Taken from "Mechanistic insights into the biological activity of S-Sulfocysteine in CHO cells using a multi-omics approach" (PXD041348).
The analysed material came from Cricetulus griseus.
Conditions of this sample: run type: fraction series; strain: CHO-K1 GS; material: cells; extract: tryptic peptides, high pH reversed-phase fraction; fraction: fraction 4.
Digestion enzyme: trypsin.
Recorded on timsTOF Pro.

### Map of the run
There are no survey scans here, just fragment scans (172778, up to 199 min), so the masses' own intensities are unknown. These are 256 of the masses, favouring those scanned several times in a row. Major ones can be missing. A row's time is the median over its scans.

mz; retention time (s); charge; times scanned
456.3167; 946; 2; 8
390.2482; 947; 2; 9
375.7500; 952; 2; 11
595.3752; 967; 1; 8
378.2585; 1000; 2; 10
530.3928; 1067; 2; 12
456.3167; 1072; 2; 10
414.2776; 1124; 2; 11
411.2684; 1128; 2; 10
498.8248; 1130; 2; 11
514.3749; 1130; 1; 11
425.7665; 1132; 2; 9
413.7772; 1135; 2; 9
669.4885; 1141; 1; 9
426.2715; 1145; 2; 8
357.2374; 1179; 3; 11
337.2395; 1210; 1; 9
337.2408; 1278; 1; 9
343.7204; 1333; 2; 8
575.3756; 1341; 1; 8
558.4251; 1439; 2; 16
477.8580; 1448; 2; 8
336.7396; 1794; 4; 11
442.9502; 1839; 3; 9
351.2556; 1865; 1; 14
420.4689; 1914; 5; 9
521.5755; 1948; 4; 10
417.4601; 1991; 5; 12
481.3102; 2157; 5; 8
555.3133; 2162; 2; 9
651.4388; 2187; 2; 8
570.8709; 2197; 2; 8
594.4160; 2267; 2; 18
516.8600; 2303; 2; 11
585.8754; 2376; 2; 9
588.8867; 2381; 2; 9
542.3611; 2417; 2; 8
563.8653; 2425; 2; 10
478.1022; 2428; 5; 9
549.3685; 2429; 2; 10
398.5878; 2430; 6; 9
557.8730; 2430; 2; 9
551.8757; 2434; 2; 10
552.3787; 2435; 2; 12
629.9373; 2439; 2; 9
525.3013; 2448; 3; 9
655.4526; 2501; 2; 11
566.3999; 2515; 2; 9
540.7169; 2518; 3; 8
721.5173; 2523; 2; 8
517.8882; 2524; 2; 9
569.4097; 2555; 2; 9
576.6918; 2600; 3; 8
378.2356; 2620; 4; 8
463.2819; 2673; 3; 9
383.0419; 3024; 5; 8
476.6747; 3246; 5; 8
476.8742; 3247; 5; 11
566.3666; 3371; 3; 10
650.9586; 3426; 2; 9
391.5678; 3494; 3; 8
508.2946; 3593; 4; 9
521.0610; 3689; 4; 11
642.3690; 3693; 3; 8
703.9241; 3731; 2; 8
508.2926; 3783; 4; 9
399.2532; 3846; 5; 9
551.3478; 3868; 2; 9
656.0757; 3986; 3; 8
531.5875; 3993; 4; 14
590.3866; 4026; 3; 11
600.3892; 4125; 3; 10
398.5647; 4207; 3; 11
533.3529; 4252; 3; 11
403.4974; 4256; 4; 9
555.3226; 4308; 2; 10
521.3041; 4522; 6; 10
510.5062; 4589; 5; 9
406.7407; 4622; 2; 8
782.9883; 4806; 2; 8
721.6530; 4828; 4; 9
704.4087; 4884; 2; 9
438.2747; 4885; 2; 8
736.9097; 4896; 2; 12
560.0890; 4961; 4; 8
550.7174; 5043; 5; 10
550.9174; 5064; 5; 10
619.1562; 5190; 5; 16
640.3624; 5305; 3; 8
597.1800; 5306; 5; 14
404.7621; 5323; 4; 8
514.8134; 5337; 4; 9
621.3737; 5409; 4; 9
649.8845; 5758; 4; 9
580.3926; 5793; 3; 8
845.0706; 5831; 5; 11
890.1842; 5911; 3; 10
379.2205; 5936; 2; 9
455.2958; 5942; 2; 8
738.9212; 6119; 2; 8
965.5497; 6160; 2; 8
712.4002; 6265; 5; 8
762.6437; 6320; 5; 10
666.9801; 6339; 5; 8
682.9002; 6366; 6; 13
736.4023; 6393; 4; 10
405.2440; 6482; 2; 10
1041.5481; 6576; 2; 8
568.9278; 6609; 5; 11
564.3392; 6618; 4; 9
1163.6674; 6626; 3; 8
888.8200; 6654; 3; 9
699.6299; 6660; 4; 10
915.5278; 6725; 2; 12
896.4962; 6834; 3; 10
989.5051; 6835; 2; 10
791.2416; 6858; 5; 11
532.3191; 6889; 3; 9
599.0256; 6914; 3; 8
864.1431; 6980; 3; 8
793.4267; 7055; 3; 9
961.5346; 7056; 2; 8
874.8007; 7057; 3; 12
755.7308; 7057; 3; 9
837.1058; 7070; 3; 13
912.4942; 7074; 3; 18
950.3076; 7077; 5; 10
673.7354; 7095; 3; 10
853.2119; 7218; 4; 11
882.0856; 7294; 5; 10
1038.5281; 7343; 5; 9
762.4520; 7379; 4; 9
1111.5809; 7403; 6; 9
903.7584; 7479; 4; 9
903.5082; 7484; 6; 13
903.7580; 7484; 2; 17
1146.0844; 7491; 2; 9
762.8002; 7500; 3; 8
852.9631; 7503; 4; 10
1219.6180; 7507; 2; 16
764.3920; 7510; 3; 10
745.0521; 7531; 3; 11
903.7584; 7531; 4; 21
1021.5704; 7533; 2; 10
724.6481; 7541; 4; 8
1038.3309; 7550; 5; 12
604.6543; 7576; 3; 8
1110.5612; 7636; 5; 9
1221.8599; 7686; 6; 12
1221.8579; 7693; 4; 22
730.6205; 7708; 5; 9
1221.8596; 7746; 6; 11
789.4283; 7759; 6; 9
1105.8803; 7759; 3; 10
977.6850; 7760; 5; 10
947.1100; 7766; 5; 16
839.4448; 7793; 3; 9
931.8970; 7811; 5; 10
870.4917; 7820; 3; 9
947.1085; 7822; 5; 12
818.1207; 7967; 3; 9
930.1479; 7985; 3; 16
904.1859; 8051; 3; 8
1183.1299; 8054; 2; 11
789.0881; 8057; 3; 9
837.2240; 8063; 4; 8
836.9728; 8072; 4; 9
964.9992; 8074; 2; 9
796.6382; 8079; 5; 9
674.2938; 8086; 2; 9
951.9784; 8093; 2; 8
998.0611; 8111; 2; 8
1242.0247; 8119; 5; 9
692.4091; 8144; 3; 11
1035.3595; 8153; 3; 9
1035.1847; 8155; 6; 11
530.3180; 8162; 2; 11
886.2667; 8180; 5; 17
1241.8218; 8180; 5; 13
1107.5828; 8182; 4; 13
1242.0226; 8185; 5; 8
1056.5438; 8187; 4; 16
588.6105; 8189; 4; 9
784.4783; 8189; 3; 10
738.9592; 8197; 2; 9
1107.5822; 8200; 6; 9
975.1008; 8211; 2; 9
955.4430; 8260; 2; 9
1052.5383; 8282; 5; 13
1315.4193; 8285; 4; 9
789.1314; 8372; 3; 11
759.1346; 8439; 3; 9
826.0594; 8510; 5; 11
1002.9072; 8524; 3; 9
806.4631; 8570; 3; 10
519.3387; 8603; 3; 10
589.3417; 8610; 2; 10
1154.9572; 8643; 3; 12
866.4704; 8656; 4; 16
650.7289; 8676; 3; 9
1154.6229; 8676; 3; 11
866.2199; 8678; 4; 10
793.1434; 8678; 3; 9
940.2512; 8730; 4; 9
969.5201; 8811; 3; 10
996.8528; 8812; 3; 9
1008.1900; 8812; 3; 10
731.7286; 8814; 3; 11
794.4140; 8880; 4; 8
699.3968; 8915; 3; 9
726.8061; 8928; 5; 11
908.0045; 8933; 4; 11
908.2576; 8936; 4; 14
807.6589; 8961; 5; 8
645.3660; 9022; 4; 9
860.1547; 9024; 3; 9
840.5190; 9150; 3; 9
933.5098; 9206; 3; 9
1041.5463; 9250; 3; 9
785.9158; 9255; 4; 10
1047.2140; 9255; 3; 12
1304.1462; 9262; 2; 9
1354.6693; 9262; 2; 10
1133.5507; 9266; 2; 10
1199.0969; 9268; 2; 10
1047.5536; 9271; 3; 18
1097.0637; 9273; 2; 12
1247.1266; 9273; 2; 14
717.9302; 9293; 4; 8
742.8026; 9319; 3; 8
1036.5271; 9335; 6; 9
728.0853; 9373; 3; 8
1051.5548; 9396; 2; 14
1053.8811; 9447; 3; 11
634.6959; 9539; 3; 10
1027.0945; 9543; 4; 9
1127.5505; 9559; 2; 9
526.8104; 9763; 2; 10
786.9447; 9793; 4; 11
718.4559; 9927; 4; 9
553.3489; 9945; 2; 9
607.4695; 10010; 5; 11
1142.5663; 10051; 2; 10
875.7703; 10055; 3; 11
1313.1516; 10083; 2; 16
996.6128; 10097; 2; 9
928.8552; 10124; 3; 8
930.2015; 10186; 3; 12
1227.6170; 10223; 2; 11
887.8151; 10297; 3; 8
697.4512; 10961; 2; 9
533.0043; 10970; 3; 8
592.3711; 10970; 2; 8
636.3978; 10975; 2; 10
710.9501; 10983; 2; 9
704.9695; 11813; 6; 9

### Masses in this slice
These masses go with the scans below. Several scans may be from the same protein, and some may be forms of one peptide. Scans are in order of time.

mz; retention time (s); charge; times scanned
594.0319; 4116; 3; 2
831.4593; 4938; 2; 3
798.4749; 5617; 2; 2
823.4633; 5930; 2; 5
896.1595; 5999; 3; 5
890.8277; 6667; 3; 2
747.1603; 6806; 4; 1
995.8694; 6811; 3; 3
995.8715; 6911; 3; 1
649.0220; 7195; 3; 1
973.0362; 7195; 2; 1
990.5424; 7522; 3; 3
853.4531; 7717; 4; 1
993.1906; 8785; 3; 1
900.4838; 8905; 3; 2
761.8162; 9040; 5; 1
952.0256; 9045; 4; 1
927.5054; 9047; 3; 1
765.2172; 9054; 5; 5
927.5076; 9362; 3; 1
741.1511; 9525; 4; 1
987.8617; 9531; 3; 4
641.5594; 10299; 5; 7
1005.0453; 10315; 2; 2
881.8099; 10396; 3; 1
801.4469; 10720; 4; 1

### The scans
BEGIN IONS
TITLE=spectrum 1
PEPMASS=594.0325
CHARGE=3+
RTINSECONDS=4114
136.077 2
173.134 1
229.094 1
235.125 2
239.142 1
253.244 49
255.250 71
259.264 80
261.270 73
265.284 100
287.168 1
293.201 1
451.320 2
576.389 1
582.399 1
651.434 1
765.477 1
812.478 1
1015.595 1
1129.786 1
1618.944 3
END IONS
Likeliest peptide: (+304.21)-K(+304.21)YDNSLK(+304.21) (0.90)
Source protein: Glyceraldehyde-3-phosphate dehydrogenase (GAPDH, P17244)
Annotation: 136.077 [imm. Y], 451.320 [y(1)], 651.434 [y(3)], 765.477 [y(4)], 1015.595 [b(3)]

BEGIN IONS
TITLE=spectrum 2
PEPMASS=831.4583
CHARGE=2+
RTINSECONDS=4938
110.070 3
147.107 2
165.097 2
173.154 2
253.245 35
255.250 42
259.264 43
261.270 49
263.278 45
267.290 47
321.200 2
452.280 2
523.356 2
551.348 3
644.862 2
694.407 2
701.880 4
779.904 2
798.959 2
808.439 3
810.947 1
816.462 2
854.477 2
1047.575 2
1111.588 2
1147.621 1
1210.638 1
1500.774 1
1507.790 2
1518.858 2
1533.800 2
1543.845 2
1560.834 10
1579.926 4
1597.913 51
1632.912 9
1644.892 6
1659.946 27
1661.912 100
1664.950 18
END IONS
Likeliest peptide: (+304.21)-FVM(+15.99)GVNQDK(+304.21) (0.35); else anything else (0.65)
Source protein: Glyceraldehyde-3-phosphate dehydrogenase (GAPDH, P17244), if the peptide is right
Annotation: 452.280 [b(1)], 523.356 [a(2)], 551.348 [b(2)], 694.407 [y(3)], 808.439 [y(4)], 854.477 [b(5)], 1047.575 [y(7)-CH4SO], 1111.588 [y(7)], 1210.638 [y(8)], 1661.912 [precursor]

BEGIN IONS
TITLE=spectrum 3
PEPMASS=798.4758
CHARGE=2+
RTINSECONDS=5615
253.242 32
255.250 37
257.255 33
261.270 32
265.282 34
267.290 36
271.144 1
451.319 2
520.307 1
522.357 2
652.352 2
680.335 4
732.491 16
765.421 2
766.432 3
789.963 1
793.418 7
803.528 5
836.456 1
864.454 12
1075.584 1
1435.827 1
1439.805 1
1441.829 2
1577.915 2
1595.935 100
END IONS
Likeliest peptide: (+304.21)-TNC(+57.02)LAPLAK(+304.21) (0.90)
Source protein: Glyceraldehyde-3-phosphate dehydrogenase (GAPDH, P17244)
Annotation: 451.319 [y(1)], 520.307 [b(2)], 522.357 [y(2)], 680.335 [b(3)], 732.491 [y(4)], 765.421 [a(4)], 789.963 [precursor-NH3++], 793.418 [b(4)], 803.528 [y(5)], 836.456 [a(5)], 864.454 [b(5)], 1595.935 [precursor]

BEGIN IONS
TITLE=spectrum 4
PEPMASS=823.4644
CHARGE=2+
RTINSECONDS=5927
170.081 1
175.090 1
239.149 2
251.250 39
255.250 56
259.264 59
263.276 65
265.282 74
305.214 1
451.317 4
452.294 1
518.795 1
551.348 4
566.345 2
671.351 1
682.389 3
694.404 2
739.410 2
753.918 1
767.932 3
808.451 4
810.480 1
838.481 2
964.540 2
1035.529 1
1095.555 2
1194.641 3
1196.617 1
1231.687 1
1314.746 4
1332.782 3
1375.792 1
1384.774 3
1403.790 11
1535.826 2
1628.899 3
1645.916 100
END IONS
Likeliest peptide: (+304.21)-FVMGVNQDK(+304.21) (0.90)
Source protein: Glyceraldehyde-3-phosphate dehydrogenase (GAPDH, P17244)
Annotation: 305.214 [tag ion], 451.317 [y(1)], 551.348 [b(2)], 566.345 [y(2)], 682.389 [b(3)], 694.404 [y(3)], 739.410 [b(4)], 808.451 [y(4)], 810.480 [a(5)], 838.481 [b(5)], 964.540 [y(6)], 1194.641 [y(8)], 1645.916 [precursor]

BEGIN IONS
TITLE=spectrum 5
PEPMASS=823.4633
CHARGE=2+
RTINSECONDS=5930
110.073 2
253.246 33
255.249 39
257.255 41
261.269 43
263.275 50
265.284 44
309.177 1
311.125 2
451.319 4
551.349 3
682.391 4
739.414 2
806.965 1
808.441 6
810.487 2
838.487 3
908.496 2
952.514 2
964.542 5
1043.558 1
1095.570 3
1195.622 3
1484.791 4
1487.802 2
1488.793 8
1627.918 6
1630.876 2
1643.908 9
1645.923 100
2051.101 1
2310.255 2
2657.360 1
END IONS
Same precursor as scan 4 and at about the same time. The peaks in common include scan 4's b(2), b(3), b(4), b(5), y(1), y(4) and y(6).
Likeliest peptide: (+304.21)-FVMGVNQDK(+304.21) (0.90)
Source protein: Glyceraldehyde-3-phosphate dehydrogenase (GAPDH, P17244)
Annotation: 451.319 [y(1)], 551.349 [b(2)], 682.391 [b(3)], 739.414 [b(4)], 808.441 [y(4)], 810.487 [a(5)], 838.487 [b(5)], 952.514 [b(6)], 964.542 [y(6)], 1095.570 [y(7)], 1195.622 [b(8)], 1645.923 [precursor]

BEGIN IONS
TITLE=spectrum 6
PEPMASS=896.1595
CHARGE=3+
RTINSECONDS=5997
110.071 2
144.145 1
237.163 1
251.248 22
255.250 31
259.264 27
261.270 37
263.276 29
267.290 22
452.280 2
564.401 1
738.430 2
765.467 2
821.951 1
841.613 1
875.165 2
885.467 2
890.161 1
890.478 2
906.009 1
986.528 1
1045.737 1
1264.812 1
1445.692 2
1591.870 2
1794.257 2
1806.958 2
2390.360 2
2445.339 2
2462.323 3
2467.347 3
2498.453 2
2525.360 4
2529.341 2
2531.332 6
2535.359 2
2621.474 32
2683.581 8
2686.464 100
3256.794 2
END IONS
Likeliest peptide: (+304.21)-FVM(+15.99)GVNQDK(+304.21)YDNSLK(+304.21) (0.70); else anything else (0.30)
Source protein: Glyceraldehyde-3-phosphate dehydrogenase (GAPDH, P17244), if the peptide is right
Annotation: 452.280 [b(1)], 564.401 [y(2)], 738.430 [y(7)++], 765.467 [y(4)], 890.161 [precursor-H2O+++], 890.478 [precursor-NH3+++], 986.528 [y(12)-NH3++], 1806.958 [b(10)], 2686.464 [precursor]

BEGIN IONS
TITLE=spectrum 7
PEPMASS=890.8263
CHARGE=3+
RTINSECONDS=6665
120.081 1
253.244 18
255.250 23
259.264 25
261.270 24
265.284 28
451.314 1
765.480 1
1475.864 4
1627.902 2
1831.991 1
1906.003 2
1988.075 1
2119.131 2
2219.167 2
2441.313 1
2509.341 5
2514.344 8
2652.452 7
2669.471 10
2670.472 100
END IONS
Compared with scan 1, the neutral mass is about 890.38 Da heavier. The peaks in common include that scan's y(1) and y(4). Shifted by that mass: that scan's b(3) to 1906.003 (b(11) here).
Likeliest peptide: (+304.21)-FVMGVNQDK(+304.21)YDNSLK(+304.21) (0.90)
Source protein: Glyceraldehyde-3-phosphate dehydrogenase (GAPDH, P17244)
Annotation: 120.081 [imm. F], 451.314 [y(1)], 765.480 [y(4)], 1475.864 [y(7)], 1627.902 [b(9)], 1906.003 [b(11)], 2219.167 [y(14)], 2670.472 [precursor]

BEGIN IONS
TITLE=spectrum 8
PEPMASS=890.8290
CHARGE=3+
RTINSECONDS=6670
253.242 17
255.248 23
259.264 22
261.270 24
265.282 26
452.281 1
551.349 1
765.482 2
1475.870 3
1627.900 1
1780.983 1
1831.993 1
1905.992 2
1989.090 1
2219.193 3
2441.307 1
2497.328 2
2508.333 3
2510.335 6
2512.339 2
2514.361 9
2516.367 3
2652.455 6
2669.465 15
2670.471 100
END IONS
The same precursor as scan 7 and at about the same time. Recurring here: that scan's b(9), b(11), y(4), y(7) and y(14).
Likeliest peptide: (+304.21)-FVMGVNQDK(+304.21)YDNSLK(+304.21) (0.90)
Source protein: Glyceraldehyde-3-phosphate dehydrogenase (GAPDH, P17244)
Annotation: 452.281 [b(1)], 551.349 [b(2)], 765.482 [y(4)], 1475.870 [y(7)], 1627.900 [b(9)], 1905.992 [b(11)], 1989.090 [y(12)], 2219.193 [y(14)], 2670.471 [precursor]

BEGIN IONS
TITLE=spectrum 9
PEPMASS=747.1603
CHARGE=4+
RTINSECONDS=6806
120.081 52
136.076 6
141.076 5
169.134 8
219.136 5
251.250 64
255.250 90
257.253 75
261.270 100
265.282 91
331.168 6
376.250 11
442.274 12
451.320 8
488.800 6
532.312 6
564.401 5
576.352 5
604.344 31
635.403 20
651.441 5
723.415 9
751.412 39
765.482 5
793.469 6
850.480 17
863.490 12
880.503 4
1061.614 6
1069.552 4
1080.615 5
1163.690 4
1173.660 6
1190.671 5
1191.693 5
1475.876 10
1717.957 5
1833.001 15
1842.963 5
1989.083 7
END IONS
Against scan 8, the neutral mass is about 315.15 Da heavier. The peaks in common include scan 8's y(4), y(7) and y(12).
Likeliest peptide: (+304.21)-APMFVM(+15.99)GVNQDK(+304.21)YDNSLK(+304.21) (0.90)
Source protein: Glyceraldehyde-3-phosphate dehydrogenase (GAPDH, P17244)
Annotation: 120.081 [imm. F], 136.076 [imm. Y], 376.250 [b(1)], 451.320 [y(1)], 564.401 [y(2)], 576.352 [a(3)], 604.344 [b(3)], 651.441 [y(3)], 723.415 [a(4)], 751.412 [b(4)], 765.482 [y(4)], 850.480 [b(5)], 880.503 [y(5)], 1475.876 [y(7)], 1833.001 [y(10)], 1989.083 [y(12)]

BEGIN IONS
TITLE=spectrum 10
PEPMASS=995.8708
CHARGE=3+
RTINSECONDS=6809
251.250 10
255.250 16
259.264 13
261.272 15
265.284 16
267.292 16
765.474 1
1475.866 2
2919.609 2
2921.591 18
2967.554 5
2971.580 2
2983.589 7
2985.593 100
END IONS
Likeliest peptide: (+304.21)-APM(+15.99)FVMGVNQDK(+304.21)YDNSLK(+304.21) (0.30); else (+304.21)-APMFVM(+15.99)GVNQDK(+304.21)YDNSLK(+304.21) (0.30); else anything else (0.40)
The doubt is over which residue is modified.
Source protein: Glyceraldehyde-3-phosphate dehydrogenase (GAPDH, P17244), if the peptide is right
Annotation, taking the likeliest candidate: 765.474 [y(4)], 1475.866 [y(7)], 2985.593 [precursor]

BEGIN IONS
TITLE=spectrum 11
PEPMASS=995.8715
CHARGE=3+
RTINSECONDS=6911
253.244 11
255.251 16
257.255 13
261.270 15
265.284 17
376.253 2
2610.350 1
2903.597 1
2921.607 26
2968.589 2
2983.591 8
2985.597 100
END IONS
Likeliest peptide: (+304.21)-APM(+15.99)FVMGVNQDK(+304.21)YDNSLK(+304.21) (0.25); else (+304.21)-APMFVM(+15.99)GVNQDK(+304.21)YDNSLK(+304.21) (0.25); else anything else (0.50)
The doubt is over which residue is modified.
Source protein: Glyceraldehyde-3-phosphate dehydrogenase (GAPDH, P17244), if the peptide is right
Annotation, taking the likeliest candidate: 376.253 [b(1)], 2610.350 [y(17)], 2985.597 [precursor]

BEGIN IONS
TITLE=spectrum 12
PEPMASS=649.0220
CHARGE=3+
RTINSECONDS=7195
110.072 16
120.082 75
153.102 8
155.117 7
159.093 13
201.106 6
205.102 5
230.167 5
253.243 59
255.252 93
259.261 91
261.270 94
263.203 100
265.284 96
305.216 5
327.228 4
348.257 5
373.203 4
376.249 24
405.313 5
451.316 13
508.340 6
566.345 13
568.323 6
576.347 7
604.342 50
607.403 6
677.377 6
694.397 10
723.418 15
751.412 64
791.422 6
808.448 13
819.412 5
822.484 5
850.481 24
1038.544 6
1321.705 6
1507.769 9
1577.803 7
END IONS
Relative to scan 4, this peptide measures about 299.13 Da heavier. Shared peaks include that scan's y(1), y(2), y(3) and y(4). Shifted by that mass: scan 4's b(2) to 850.481 (b(5) here), b(4) to 1038.544 (b(7) here).
Likeliest peptide: (+304.21)-APMFVMGVNQDK(+304.21) (0.99)
Source protein: Glyceraldehyde-3-phosphate dehydrogenase (GAPDH, P17244)
Annotation: 120.082 [imm. F], 305.216 [tag ion], 348.257 [a(1)], 376.249 [b(1)], 451.316 [y(1)], 566.345 [y(2)], 576.347 [a(3)], 604.342 [b(3)], 677.377 [y(3)-NH3], 694.397 [y(3)], 723.418 [a(4)], 751.412 [b(4)], 791.422 [y(4)-NH3], 808.448 [y(4)], 822.484 [a(5)], 850.481 [b(5)], 1038.544 [b(7)]

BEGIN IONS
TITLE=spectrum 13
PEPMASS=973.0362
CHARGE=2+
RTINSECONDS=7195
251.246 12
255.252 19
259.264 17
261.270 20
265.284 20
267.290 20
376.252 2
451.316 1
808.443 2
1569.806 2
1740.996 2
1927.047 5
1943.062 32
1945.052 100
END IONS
Same neutral mass as scan 12, at another charge and at about the same time. Recurring here: scan 12's b(1), y(1) and y(4).
Likeliest peptide: (+304.21)-APMFVMGVNQDK(+304.21) (0.80); else anything else (0.20)
Source protein: Glyceraldehyde-3-phosphate dehydrogenase (GAPDH, P17244), if the peptide is right
Annotation: 376.252 [b(1)], 451.316 [y(1)], 808.443 [y(4)], 1569.806 [y(11)], 1945.052 [precursor]

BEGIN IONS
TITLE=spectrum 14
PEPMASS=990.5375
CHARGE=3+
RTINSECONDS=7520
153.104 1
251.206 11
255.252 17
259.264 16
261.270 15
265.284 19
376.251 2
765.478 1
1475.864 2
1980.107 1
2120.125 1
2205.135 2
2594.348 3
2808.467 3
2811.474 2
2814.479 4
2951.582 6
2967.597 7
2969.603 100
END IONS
Against scan 9, the neutral mass is about 16.02 Da lighter. The peaks in common include that scan's b(1), y(4) and y(7).
Likeliest peptide: (+304.21)-APMFVMGVNQDK(+304.21)YDNSLK(+304.21) (0.60); else anything else (0.40)
Source protein: Glyceraldehyde-3-phosphate dehydrogenase (GAPDH, P17244), if the peptide is right
Annotation: 376.251 [b(1)], 765.478 [y(4)], 1475.864 [y(7)], 2120.125 [y(13)], 2205.135 [b(14)], 2594.348 [y(17)], 2969.603 [precursor]

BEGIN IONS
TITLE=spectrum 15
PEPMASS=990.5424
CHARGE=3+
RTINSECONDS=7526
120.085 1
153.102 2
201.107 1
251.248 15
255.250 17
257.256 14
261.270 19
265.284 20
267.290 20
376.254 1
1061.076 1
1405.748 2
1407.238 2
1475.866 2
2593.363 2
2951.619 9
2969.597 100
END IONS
Likeliest peptide: (+304.21)-APMFVMGVNQDK(+304.21)YDNSLK(+304.21) (0.60); else anything else (0.40)
Source protein: Glyceraldehyde-3-phosphate dehydrogenase (GAPDH, P17244), if the peptide is right
Annotation: 376.254 [b(1)], 1475.866 [y(7)], 2969.597 [precursor]

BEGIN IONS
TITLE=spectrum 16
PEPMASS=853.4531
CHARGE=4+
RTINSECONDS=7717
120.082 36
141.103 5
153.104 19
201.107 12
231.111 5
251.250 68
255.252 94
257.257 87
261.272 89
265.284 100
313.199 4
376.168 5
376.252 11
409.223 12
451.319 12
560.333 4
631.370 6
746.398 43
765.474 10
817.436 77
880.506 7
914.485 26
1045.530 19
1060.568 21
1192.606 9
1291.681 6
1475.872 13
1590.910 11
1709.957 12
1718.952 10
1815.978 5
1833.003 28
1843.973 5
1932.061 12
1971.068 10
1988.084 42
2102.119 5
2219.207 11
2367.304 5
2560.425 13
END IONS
Compared with scan 8, this peptide measures about 740.32 Da heavier. The peaks in common include scan 8's y(4), y(7) and y(14). Moved by the same mass: scan 8's b(1) to 1192.606 (b(9) here), b(2) to 1291.681 (b(10) here).
Likeliest peptide: (+304.21)-APSADAPMFVMGVNQDK(+304.21)YDNSLK(+304.21) (0.99)
Source protein: Glyceraldehyde-3-phosphate dehydrogenase (GAPDH, P17244)
Annotation: 120.082 [imm. F], 376.168 [int(PMF)], 376.252 [b(1)], 451.319 [y(1)], 560.333 [b(3)], 631.370 [b(4)], 746.398 [b(5)], 765.474 [y(4)], 817.436 [b(6)], 880.506 [y(5)], 914.485 [b(7)], 1045.530 [b(8)], 1060.568 [y(13)++], 1192.606 [b(9)], 1291.681 [b(10)], 1475.872 [y(7)], 1590.910 [y(8)], 1718.952 [y(9)], 1815.978 [y(10)-NH3], 1833.003 [y(10)], 1932.061 [y(11)], 1971.068 [y(12)-H2O], 2102.119 [y(13)-H2O], 2219.207 [y(14)]

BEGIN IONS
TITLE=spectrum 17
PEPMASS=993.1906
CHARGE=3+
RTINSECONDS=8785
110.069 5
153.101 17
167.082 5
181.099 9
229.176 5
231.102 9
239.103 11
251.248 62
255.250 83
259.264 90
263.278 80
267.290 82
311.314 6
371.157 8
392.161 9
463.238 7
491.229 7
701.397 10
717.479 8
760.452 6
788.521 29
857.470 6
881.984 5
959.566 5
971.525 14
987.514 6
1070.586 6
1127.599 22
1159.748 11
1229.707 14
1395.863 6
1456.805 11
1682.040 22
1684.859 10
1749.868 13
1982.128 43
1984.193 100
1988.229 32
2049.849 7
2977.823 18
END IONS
Likeliest peptide: (+304.21)-VIISAPSADAPM(+15.99)FVMGVNQDK(+304.21)Y (0.55); else (+304.21)-VIISAPSADAPMFVM(+15.99)GVNQDK(+304.21)Y (0.35)
The doubt is over which residue is modified.
Source protein: Glyceraldehyde-3-phosphate dehydrogenase (GAPDH, P17244)
Annotation, taking the likeliest candidate: 717.479 [b(4)], 788.521 [b(5)], 857.470 [y(4)], 971.525 [y(5)], 987.514 [precursor-NH3+++], 1070.586 [y(6)], 1127.599 [y(7)], 1229.707 [b(10)]

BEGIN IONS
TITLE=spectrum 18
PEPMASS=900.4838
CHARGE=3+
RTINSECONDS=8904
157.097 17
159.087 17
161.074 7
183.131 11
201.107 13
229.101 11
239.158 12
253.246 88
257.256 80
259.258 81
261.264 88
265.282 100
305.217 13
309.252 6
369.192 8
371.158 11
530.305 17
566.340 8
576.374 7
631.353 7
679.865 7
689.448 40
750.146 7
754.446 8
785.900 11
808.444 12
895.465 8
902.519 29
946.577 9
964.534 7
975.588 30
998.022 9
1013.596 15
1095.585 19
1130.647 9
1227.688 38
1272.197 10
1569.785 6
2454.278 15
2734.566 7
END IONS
Compared with scan 12, the neutral mass is about 754.39 Da heavier. Recurring here: that scan's y(2) and y(4). Moved by the same mass: scan 12's b(1) to 1130.647 (b(9) here).
Likeliest peptide: (+304.21)-IISAPSADAPMFVMGVNQDK(+304.21) (0.90)
Source protein: Glyceraldehyde-3-phosphate dehydrogenase (GAPDH, P17244)
Annotation: 566.340 [y(2)], 689.448 [b(4)], 808.444 [y(4)], 964.534 [y(6)], 1095.585 [y(7)], 1130.647 [b(9)], 1227.688 [b(10)], 1569.785 [y(11)]

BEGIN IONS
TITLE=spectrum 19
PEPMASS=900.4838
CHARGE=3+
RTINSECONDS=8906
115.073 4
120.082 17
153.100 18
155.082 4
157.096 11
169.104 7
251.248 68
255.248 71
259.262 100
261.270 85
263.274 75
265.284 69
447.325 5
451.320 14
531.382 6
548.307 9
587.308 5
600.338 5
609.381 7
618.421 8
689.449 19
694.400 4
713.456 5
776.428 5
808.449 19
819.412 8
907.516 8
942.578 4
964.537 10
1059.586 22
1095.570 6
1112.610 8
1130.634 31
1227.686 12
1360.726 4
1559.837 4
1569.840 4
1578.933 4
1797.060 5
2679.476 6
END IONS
Same precursor as scan 18 and at about the same time. Recurring here: scan 18's b(4), b(9), b(10), y(4), y(6) and y(7).
Likeliest peptide: (+304.21)-IISAPSADAPMFVMGVNQDK(+304.21) (0.99)
Source protein: Glyceraldehyde-3-phosphate dehydrogenase (GAPDH, P17244)
Annotation: 120.082 [imm. F], 451.320 [y(1)], 531.382 [b(2)], 618.421 [b(3)], 689.449 [b(4)], 694.400 [y(3)], 808.449 [y(4)], 907.516 [y(5)], 964.537 [y(6)], 1059.586 [b(8)], 1095.570 [y(7)], 1112.610 [b(9)-H2O], 1130.634 [b(9)], 1227.686 [b(10)]

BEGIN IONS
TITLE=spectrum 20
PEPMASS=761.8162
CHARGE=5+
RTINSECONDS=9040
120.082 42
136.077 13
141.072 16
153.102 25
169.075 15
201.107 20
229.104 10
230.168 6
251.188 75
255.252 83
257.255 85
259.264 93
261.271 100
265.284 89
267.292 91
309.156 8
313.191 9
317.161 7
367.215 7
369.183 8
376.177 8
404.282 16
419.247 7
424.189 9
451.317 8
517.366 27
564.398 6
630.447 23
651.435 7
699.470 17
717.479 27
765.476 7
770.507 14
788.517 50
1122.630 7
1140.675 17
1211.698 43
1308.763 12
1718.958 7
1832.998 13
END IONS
Compared with scan 16, this peptide measures about 394.26 Da heavier. The peaks in common include that scan's y(1), y(4), y(9) and y(10). Moved by the same mass: that scan's b(5) to 1140.675 (b(9) here), b(6) to 1211.698 (b(10) here), b(7) to 1308.763 (b(11) here).
Likeliest peptide: (+304.21)-VIISAPS(-18.01)ADAPMFVMGVNQDK(+304.21)YDNSLK(+304.21) (0.50); else (+304.21)-VIISAPSAD(-18.01)APMFVMGVNQDK(+304.21)YDNSLK(+304.21) (0.35); else anything else (0.15)
The doubt is over which residue is modified.
Source protein: Glyceraldehyde-3-phosphate dehydrogenase (GAPDH, P17244)
Annotation, taking the likeliest candidate: 120.082 [imm. F], 136.077 [imm. Y], 309.156 [int(APS(-18.01)A)], 404.282 [b(1)], 451.317 [y(1)], 517.366 [b(2)], 564.398 [y(2)], 630.447 [b(3)], 651.435 [y(3)], 699.470 [b(4)-H2O], 717.479 [b(4)], 765.476 [y(4)], 770.507 [b(5)-H2O], 788.517 [b(5)], 1122.630 [b(9)-H2O], 1140.675 [b(9)], 1211.698 [b(10)], 1308.763 [b(11)], 1718.958 [y(9)], 1832.998 [y(10)]

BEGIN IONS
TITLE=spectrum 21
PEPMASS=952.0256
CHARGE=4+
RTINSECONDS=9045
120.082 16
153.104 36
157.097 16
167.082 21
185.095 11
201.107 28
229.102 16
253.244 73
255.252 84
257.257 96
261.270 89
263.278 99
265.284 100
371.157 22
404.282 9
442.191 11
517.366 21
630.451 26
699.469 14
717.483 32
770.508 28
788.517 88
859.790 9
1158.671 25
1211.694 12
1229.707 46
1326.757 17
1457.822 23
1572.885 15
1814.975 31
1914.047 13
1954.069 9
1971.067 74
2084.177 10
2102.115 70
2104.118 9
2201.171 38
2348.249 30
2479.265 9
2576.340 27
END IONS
Likeliest peptide: (+304.21)-VIISAPSADAPMFVMGVNQDK(+304.21)YDNS(-18.01)LK(+304.21) (0.35); else (+304.21)-VIISAPSADAPMFVMGVNQD(-18.01)K(+304.21)YDNSLK(+304.21) (0.25); else (+304.21)-VIISAPSADAPMFVMGVNQDK(+304.21)YD(-18.01)NSLK(+304.21) (0.25); else anything else (0.15)
The doubt is over which residue is modified.
Source protein: Glyceraldehyde-3-phosphate dehydrogenase (GAPDH, P17244)
Annotation, taking the likeliest candidate: 120.082 [imm. F], 157.097 [int(GV)], 201.107 [int(PM-CO)], 229.102 [int(PM)], 371.157 [int(PSAD)], 404.282 [b(1)], 442.191 [int(PSADA)], 517.366 [b(2)], 630.451 [b(3)], 699.469 [b(4)-H2O], 717.483 [b(4)], 770.508 [b(5)-H2O], 788.517 [b(5)], 1158.671 [b(9)], 1211.694 [b(10)-H2O], 1229.707 [b(10)], 1326.757 [b(11)], 1572.885 [y(8)], 1814.975 [y(10)], 1914.047 [y(11)], 1954.069 [y(12)-NH3], 1971.067 [y(12)], 2102.115 [y(13)], 2201.171 [y(14)], 2348.249 [y(15)], 2479.265 [y(16)], 2576.340 [y(17)]

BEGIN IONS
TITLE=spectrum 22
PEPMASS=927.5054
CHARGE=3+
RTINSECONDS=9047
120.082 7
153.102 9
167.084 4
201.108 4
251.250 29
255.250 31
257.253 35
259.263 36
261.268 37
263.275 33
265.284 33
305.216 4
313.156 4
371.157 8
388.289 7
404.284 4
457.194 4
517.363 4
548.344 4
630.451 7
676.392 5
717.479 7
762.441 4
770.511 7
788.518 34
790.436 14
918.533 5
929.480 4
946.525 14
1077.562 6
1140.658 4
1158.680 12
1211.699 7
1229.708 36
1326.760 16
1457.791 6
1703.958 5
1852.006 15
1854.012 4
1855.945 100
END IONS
Likeliest peptide: (+304.21)-VIISAPSADAPMFVMGVNQD(-18.01)K(+304.21) (0.90)
Source protein: Glyceraldehyde-3-phosphate dehydrogenase (GAPDH, P17244)
Annotation: 120.082 [imm. F], 305.216 [tag ion], 371.157 [int(PSAD)], 404.284 [b(1)], 517.363 [b(2)], 548.344 [y(2)], 630.451 [b(3)], 676.392 [y(3)], 717.479 [b(4)], 770.511 [b(5)-H2O], 788.518 [b(5)], 790.436 [y(4)], 946.525 [y(6)], 1077.562 [y(7)], 1140.658 [b(9)-H2O], 1158.680 [b(9)], 1211.699 [b(10)-H2O], 1229.708 [b(10)], 1326.760 [b(11)], 1457.791 [b(12)], 1703.958 [b(14)]

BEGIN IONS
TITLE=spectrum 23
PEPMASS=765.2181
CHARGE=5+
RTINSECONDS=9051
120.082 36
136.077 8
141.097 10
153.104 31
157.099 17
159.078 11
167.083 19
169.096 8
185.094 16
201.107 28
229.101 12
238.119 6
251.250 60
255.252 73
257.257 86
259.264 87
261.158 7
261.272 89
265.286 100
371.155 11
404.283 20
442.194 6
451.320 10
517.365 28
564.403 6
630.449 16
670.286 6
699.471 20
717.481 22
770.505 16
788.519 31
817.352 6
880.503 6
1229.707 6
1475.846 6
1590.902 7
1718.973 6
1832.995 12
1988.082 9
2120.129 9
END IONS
Likeliest peptide: (+304.21)-VIISAPSADAPMFVM(+15.99)GVN(-17.03)QDK(+304.21)YDNSLK(+304.21) (0.15); else (+304.21)-VIISAPSADAPM(+15.99)FVMGVN(-17.03)QDK(+304.21)YDNSLK(+304.21) (0.10); else anything else (0.75)
The doubt is over which residue is modified.
Source protein: Glyceraldehyde-3-phosphate dehydrogenase (GAPDH, P17244), if the peptide is right
Annotation, taking the likeliest candidate: 120.082 [imm. F], 136.077 [imm. Y], 371.155 [int(PSAD)], 404.283 [b(1)], 442.194 [int(PSADA)], 451.320 [y(1)], 517.365 [b(2)], 564.403 [y(2)], 630.449 [b(3)], 699.471 [b(4)-H2O], 717.481 [b(4)], 770.505 [b(5)-H2O], 788.519 [b(5)], 880.503 [y(5)], 1229.707 [b(10)], 1590.902 [y(8)], 1718.973 [y(9)]

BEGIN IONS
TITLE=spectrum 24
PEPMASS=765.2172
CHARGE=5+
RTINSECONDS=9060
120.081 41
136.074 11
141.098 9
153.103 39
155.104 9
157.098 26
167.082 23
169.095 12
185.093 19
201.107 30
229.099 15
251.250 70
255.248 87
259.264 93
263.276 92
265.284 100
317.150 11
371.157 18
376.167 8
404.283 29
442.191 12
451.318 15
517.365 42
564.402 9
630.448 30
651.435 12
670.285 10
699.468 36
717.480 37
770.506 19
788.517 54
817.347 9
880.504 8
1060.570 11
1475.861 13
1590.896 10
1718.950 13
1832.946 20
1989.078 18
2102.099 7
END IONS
Likeliest peptide: (+304.21)-VIISAPSADAPMFVM(+15.99)GVN(-17.03)QDK(+304.21)YDNSLK(+304.21) (0.15); else (+304.21)-VIISAPSADAPM(+15.99)FVMGVN(-17.03)QDK(+304.21)YDNSLK(+304.21) (0.15); else anything else (0.70)
The doubt is over which residue is modified.
Source protein: Glyceraldehyde-3-phosphate dehydrogenase (GAPDH, P17244), if the peptide is right
Annotation, taking the likeliest candidate: 120.081 [imm. F], 136.074 [imm. Y], 371.157 [int(PSAD)], 376.167 [int(PMF)], 404.283 [b(1)], 442.191 [int(PSADA)], 451.318 [y(1)], 517.365 [b(2)], 564.402 [y(2)], 630.448 [b(3)], 651.435 [y(3)], 699.468 [b(4)-H2O], 717.480 [b(4)], 770.506 [b(5)-H2O], 788.517 [b(5)], 880.504 [y(5)], 1475.861 [y(7)], 1590.896 [y(8)], 1718.950 [y(9)], 1832.946 [b(15)-H2O]

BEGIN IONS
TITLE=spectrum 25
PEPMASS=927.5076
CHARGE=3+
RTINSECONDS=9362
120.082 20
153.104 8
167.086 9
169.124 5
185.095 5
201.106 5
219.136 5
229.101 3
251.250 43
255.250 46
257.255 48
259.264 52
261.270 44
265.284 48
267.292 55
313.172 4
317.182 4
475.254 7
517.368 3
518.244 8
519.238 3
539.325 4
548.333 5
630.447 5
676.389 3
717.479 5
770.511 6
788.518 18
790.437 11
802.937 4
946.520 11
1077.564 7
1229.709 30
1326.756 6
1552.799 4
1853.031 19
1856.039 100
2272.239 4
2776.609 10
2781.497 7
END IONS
Same precursor as scan 22, but 5 min later. The peaks in common include scan 22's b(5), b(10), b(11), y(2), y(3), y(4), y(6) and y(7).
Likeliest peptide: (+304.21)-VIISAPSADAPMFVMGVNQD(-18.01)K(+304.21) (0.90)
Source protein: Glyceraldehyde-3-phosphate dehydrogenase (GAPDH, P17244)
Annotation: 120.082 [imm. F], 517.368 [b(2)], 548.333 [y(2)], 630.447 [b(3)], 676.389 [y(3)], 717.479 [b(4)], 770.511 [b(5)-H2O], 788.518 [b(5)], 790.437 [y(4)], 946.520 [y(6)], 1077.564 [y(7)], 1229.709 [b(10)], 1326.756 [b(11)]

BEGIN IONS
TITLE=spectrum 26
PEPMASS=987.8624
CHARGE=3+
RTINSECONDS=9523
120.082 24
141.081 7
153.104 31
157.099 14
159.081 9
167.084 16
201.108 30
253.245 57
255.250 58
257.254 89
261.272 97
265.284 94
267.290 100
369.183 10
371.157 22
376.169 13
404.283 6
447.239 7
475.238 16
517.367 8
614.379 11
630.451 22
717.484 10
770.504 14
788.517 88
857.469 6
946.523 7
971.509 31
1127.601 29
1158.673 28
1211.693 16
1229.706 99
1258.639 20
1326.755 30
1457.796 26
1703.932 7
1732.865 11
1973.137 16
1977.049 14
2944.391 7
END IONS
Compared with scan 25, this peptide measures about 181.06 Da heavier. Shared peaks include scan 25's b(2), b(3), b(4), b(5), b(10) and b(11). Shifted by that mass: that scan's y(3) to 857.469 (y(4) here), y(4) to 971.509 (y(5) here), y(6) to 1127.601 (y(7) here), y(7) to 1258.639 (y(8) here).
Likeliest peptide: (+304.21)-VIISAPSADAPMFVMGVNQDK(+304.21)Y (0.99)
Source protein: Glyceraldehyde-3-phosphate dehydrogenase (GAPDH, P17244)
Annotation: 120.082 [imm. F], 371.157 [int(PSAD)], 376.169 [int(PMF)], 404.283 [b(1)], 475.238 [int(PMFV)], 517.367 [b(2)], 614.379 [y(2)], 630.451 [b(3)], 717.484 [b(4)], 770.504 [b(5)-H2O], 788.517 [b(5)], 857.469 [y(4)], 971.509 [y(5)], 1127.601 [y(7)], 1158.673 [b(9)], 1211.693 [b(10)-H2O], 1229.706 [b(10)], 1258.639 [y(8)], 1326.755 [b(11)], 1457.796 [b(12)], 1703.932 [b(14)], 1732.865 [y(12)]

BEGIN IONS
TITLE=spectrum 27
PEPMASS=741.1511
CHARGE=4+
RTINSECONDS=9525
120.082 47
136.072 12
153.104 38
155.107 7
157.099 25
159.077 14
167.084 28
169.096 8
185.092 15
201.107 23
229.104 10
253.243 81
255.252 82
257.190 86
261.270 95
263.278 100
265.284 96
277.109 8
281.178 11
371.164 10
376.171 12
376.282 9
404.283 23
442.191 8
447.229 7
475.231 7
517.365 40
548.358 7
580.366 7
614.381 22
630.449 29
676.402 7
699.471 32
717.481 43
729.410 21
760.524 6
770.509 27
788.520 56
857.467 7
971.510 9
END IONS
The same neutral mass as scan 26, in a different charge state and at about the same time. The peaks in common include scan 26's b(1), b(2), b(3), b(4), b(5), y(2), y(4) and y(5).
Likeliest peptide: (+304.21)-VIISAPSADAPMFVMGVNQDK(+304.21)Y (0.90)
Source protein: Glyceraldehyde-3-phosphate dehydrogenase (GAPDH, P17244)
Annotation: 120.082 [imm. F], 376.171 [int(PMF)], 404.283 [b(1)], 442.191 [int(PSADA)], 517.365 [b(2)], 614.381 [y(2)], 630.449 [b(3)], 699.471 [b(4)-H2O], 717.481 [b(4)], 729.410 [y(3)], 760.524 [a(5)], 770.509 [b(5)-H2O], 788.520 [b(5)], 857.467 [y(4)], 971.510 [y(5)]

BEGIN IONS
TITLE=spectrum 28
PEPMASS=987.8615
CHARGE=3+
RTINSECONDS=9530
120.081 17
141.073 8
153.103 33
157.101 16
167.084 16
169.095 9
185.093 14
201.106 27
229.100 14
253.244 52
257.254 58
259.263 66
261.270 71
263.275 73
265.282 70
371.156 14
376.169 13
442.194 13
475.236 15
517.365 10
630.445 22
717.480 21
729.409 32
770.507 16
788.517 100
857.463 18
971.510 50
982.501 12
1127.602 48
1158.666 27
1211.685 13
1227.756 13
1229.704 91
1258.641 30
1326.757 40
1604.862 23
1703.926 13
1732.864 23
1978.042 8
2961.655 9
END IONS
The same precursor as scan 26 and at about the same time. Shared peaks include scan 26's b(10), b(11), b(14), y(4), y(5), y(7), y(8) and y(12).
Likeliest peptide: (+304.21)-VIISAPSADAPMFVMGVNQDK(+304.21)Y (0.99)
Source protein: Glyceraldehyde-3-phosphate dehydrogenase (GAPDH, P17244)
Annotation: 120.081 [imm. F], 169.095 [int(AP)], 185.093 [int(PS)], 201.106 [int(PM-CO)], 229.100 [int(PM)], 371.156 [int(PSAD)], 376.169 [int(PMF)], 442.194 [int(PSADA)], 475.236 [int(PMFV)], 517.365 [b(2)], 630.445 [b(3)], 717.480 [b(4)], 729.409 [y(3)], 770.507 [b(5)-H2O], 788.517 [b(5)], 857.463 [y(4)], 971.510 [y(5)], 1127.602 [y(7)], 1158.666 [b(9)], 1211.685 [b(10)-H2O], 1229.704 [b(10)], 1258.641 [y(8)], 1326.757 [b(11)], 1604.862 [b(13)], 1703.926 [b(14)], 1732.864 [y(12)]

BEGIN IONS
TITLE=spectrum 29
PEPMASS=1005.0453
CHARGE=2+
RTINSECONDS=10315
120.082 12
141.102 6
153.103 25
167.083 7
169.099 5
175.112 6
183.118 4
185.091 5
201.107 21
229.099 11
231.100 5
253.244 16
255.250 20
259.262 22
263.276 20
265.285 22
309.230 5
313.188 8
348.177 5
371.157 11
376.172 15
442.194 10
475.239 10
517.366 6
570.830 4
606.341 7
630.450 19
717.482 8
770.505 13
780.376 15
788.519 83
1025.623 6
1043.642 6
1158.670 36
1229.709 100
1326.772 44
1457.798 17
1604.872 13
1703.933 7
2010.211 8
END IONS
Compared with scan 28, this peptide measures about 952.49 Da lighter. Recurring here: scan 28's b(2), b(3), b(4), b(5), b(9), b(10), b(13) and b(14). Moved by the same mass: scan 28's y(12) to 780.376 (y(7) here).
Likeliest peptide: (+304.21)-VIISAPSADAPMFVMGV (0.70); else (+304.21)-VILSAPSADAPMFVMGV (0.25)
The sequence fits with Ile and with Leu.
Source protein: Glyceraldehyde-3-phosphate dehydrogenase (GAPDH, P17244)
Annotation, taking the likeliest candidate: 120.082 [imm. F], 167.083 [int(PS-H2O)], 185.091 [int(PS)], 201.107 [int(PM-CO)], 229.099 [int(PM)], 371.157 [int(PSAD)], 442.194 [int(PSADA)], 475.239 [int(PMFV)], 517.366 [b(2)], 630.450 [b(3)], 717.482 [b(4)], 770.505 [b(5)-H2O], 780.376 [y(7)], 788.519 [b(5)], 1025.623 [b(8)-H2O], 1043.642 [b(8)], 1158.670 [b(9)], 1229.709 [b(10)], 1457.798 [b(12)], 1604.872 [b(13)], 1703.933 [b(14)]

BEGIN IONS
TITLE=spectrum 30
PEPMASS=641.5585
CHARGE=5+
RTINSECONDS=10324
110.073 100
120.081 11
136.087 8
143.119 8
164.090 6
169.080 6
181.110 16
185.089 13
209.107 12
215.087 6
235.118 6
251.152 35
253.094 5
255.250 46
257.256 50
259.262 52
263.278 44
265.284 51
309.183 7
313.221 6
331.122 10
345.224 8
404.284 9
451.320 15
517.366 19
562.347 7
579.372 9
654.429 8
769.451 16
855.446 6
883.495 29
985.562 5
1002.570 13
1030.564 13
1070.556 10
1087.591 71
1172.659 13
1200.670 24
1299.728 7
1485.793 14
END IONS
Likeliest peptide: (+304.21)-VIHDNFGIVEGLMTTVHAITATQK(+304.21) (0.99)
Source protein: Glyceraldehyde-3-phosphate dehydrogenase (GAPDH, P17244)
Annotation: 110.073 [imm. H], 120.081 [imm. F], 251.152 [int(IH)], 253.094 [int(HD)], 404.284 [b(1)], 451.320 [y(1)], 517.366 [b(2)], 562.347 [y(2)-NH3], 579.372 [y(2)], 654.429 [b(3)], 769.451 [b(4)], 883.495 [b(5)], 1002.570 [y(16)++], 1030.564 [b(6)], 1070.556 [b(7)-NH3], 1087.591 [b(7)], 1200.670 [b(8)], 1299.728 [b(9)], 1485.793 [b(11)]

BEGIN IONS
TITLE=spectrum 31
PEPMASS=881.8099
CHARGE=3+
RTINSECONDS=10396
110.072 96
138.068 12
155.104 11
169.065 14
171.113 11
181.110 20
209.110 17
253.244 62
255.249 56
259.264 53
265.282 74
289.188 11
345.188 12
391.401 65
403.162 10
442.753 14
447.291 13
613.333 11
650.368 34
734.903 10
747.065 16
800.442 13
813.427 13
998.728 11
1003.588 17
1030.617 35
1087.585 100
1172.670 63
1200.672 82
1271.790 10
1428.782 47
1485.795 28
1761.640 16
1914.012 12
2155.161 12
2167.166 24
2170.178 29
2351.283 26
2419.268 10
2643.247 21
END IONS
Relative to scan 30, the neutral mass is about 560.35 Da lighter. The peaks in common include scan 30's b(7), b(8) and b(11).
Likeliest peptide: (+304.21)-VIHDNFGIVEGLMTTVHAITAT (0.65); else anything else (0.35)
Source protein: Glyceraldehyde-3-phosphate dehydrogenase (GAPDH, P17244), if the peptide is right
Annotation: 110.072 [imm. H], 613.333 [y(6)], 650.368 [b(9)++], 734.903 [b(11)-NH3++], 1087.585 [b(7)], 1172.670 [a(8)], 1200.672 [b(8)], 1428.782 [b(10)], 1485.795 [b(11)], 1914.012 [b(15)-H2O]

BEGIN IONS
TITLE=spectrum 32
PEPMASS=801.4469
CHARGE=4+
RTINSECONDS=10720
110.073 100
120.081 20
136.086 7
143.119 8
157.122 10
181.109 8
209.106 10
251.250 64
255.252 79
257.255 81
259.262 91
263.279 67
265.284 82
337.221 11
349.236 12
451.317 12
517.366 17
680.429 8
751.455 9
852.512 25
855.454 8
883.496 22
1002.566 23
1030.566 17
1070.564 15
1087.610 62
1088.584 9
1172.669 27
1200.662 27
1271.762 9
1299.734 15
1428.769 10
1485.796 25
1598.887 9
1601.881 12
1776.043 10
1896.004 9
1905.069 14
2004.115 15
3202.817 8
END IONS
Likeliest peptide: no confident match

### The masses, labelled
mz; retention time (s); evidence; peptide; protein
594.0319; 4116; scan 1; (+304.21)-K(+304.21)YDNSLK(+304.21); GAPDH
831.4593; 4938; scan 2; (+304.21)-FVM(+15.99)GVNQDK(+304.21) (only a guess); GAPDH, if the peptide is right
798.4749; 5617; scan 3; (+304.21)-TNC(+57.02)LAPLAK(+304.21); GAPDH
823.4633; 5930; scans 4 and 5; (+304.21)-FVMGVNQDK(+304.21); GAPDH
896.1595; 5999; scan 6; (+304.21)-FVM(+15.99)GVNQDK(+304.21)YDNSLK(+304.21) (uncertain); GAPDH, if the peptide is right
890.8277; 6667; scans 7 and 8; (+304.21)-FVMGVNQDK(+304.21)YDNSLK(+304.21); GAPDH
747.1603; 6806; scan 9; (+304.21)-APMFVM(+15.99)GVNQDK(+304.21)YDNSLK(+304.21); GAPDH
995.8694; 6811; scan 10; (+304.21)-APM(+15.99)FVMGVNQDK(+304.21)YDNSLK(+304.21) (only a guess); GAPDH, if the peptide is right
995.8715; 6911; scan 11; (+304.21)-APM(+15.99)FVMGVNQDK(+304.21)YDNSLK(+304.21) (only a guess); GAPDH, if the peptide is right
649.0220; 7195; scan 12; (+304.21)-APMFVMGVNQDK(+304.21); GAPDH
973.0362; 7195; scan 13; (+304.21)-APMFVMGVNQDK(+304.21) (uncertain); GAPDH, if the peptide is right
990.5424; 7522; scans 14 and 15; (+304.21)-APMFVMGVNQDK(+304.21)YDNSLK(+304.21) (uncertain); GAPDH, if the peptide is right
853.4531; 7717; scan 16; (+304.21)-APSADAPMFVMGVNQDK(+304.21)YDNSLK(+304.21); GAPDH
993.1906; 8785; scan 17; (+304.21)-VIISAPSADAPM(+15.99)FVMGVNQDK(+304.21)Y (site uncertain); GAPDH
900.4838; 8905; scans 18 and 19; (+304.21)-IISAPSADAPMFVMGVNQDK(+304.21); GAPDH
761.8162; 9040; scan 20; (+304.21)-VIISAPS(-18.01)ADAPMFVMGVNQDK(+304.21)YDNSLK(+304.21) (site uncertain); GAPDH
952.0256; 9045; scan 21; (+304.21)-VIISAPSADAPMFVMGVNQDK(+304.21)YDNS(-18.01)LK(+304.21) (site uncertain); GAPDH
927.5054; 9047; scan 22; (+304.21)-VIISAPSADAPMFVMGVNQD(-18.01)K(+304.21); GAPDH
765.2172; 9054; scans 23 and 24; (+304.21)-VIISAPSADAPMFVM(+15.99)GVN(-17.03)QDK(+304.21)YDNSLK(+304.21) (only a guess); GAPDH, if the peptide is right
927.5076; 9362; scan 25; (+304.21)-VIISAPSADAPMFVMGVNQD(-18.01)K(+304.21); GAPDH
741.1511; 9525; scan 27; (+304.21)-VIISAPSADAPMFVMGVNQDK(+304.21)Y; GAPDH
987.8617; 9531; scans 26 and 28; (+304.21)-VIISAPSADAPMFVMGVNQDK(+304.21)Y; GAPDH
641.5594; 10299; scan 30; (+304.21)-VIHDNFGIVEGLMTTVHAITATQK(+304.21); GAPDH
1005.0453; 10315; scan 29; (+304.21)-VIISAPSADAPMFVMGV (I or L uncertain); GAPDH
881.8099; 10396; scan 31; (+304.21)-VIHDNFGIVEGLMTTVHAITAT (uncertain); GAPDH, if the peptide is right
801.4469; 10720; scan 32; unassigned; -

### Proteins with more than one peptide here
- Scans 1, 3, 4, 5, 7, 8, 9, 12, 16, 17, 18, 19, 20, 21, 22, 25, 26, 27, 28, 29 and 30: 13 peptides of Glyceraldehyde-3-phosphate dehydrogenase (GAPDH, P17244). These scans cover residues 117-143 and 152-184 of its 333 residues. Scans 2, 6, 10, 11, 13, 14, 15, 23, 24 and 31 may belong here too.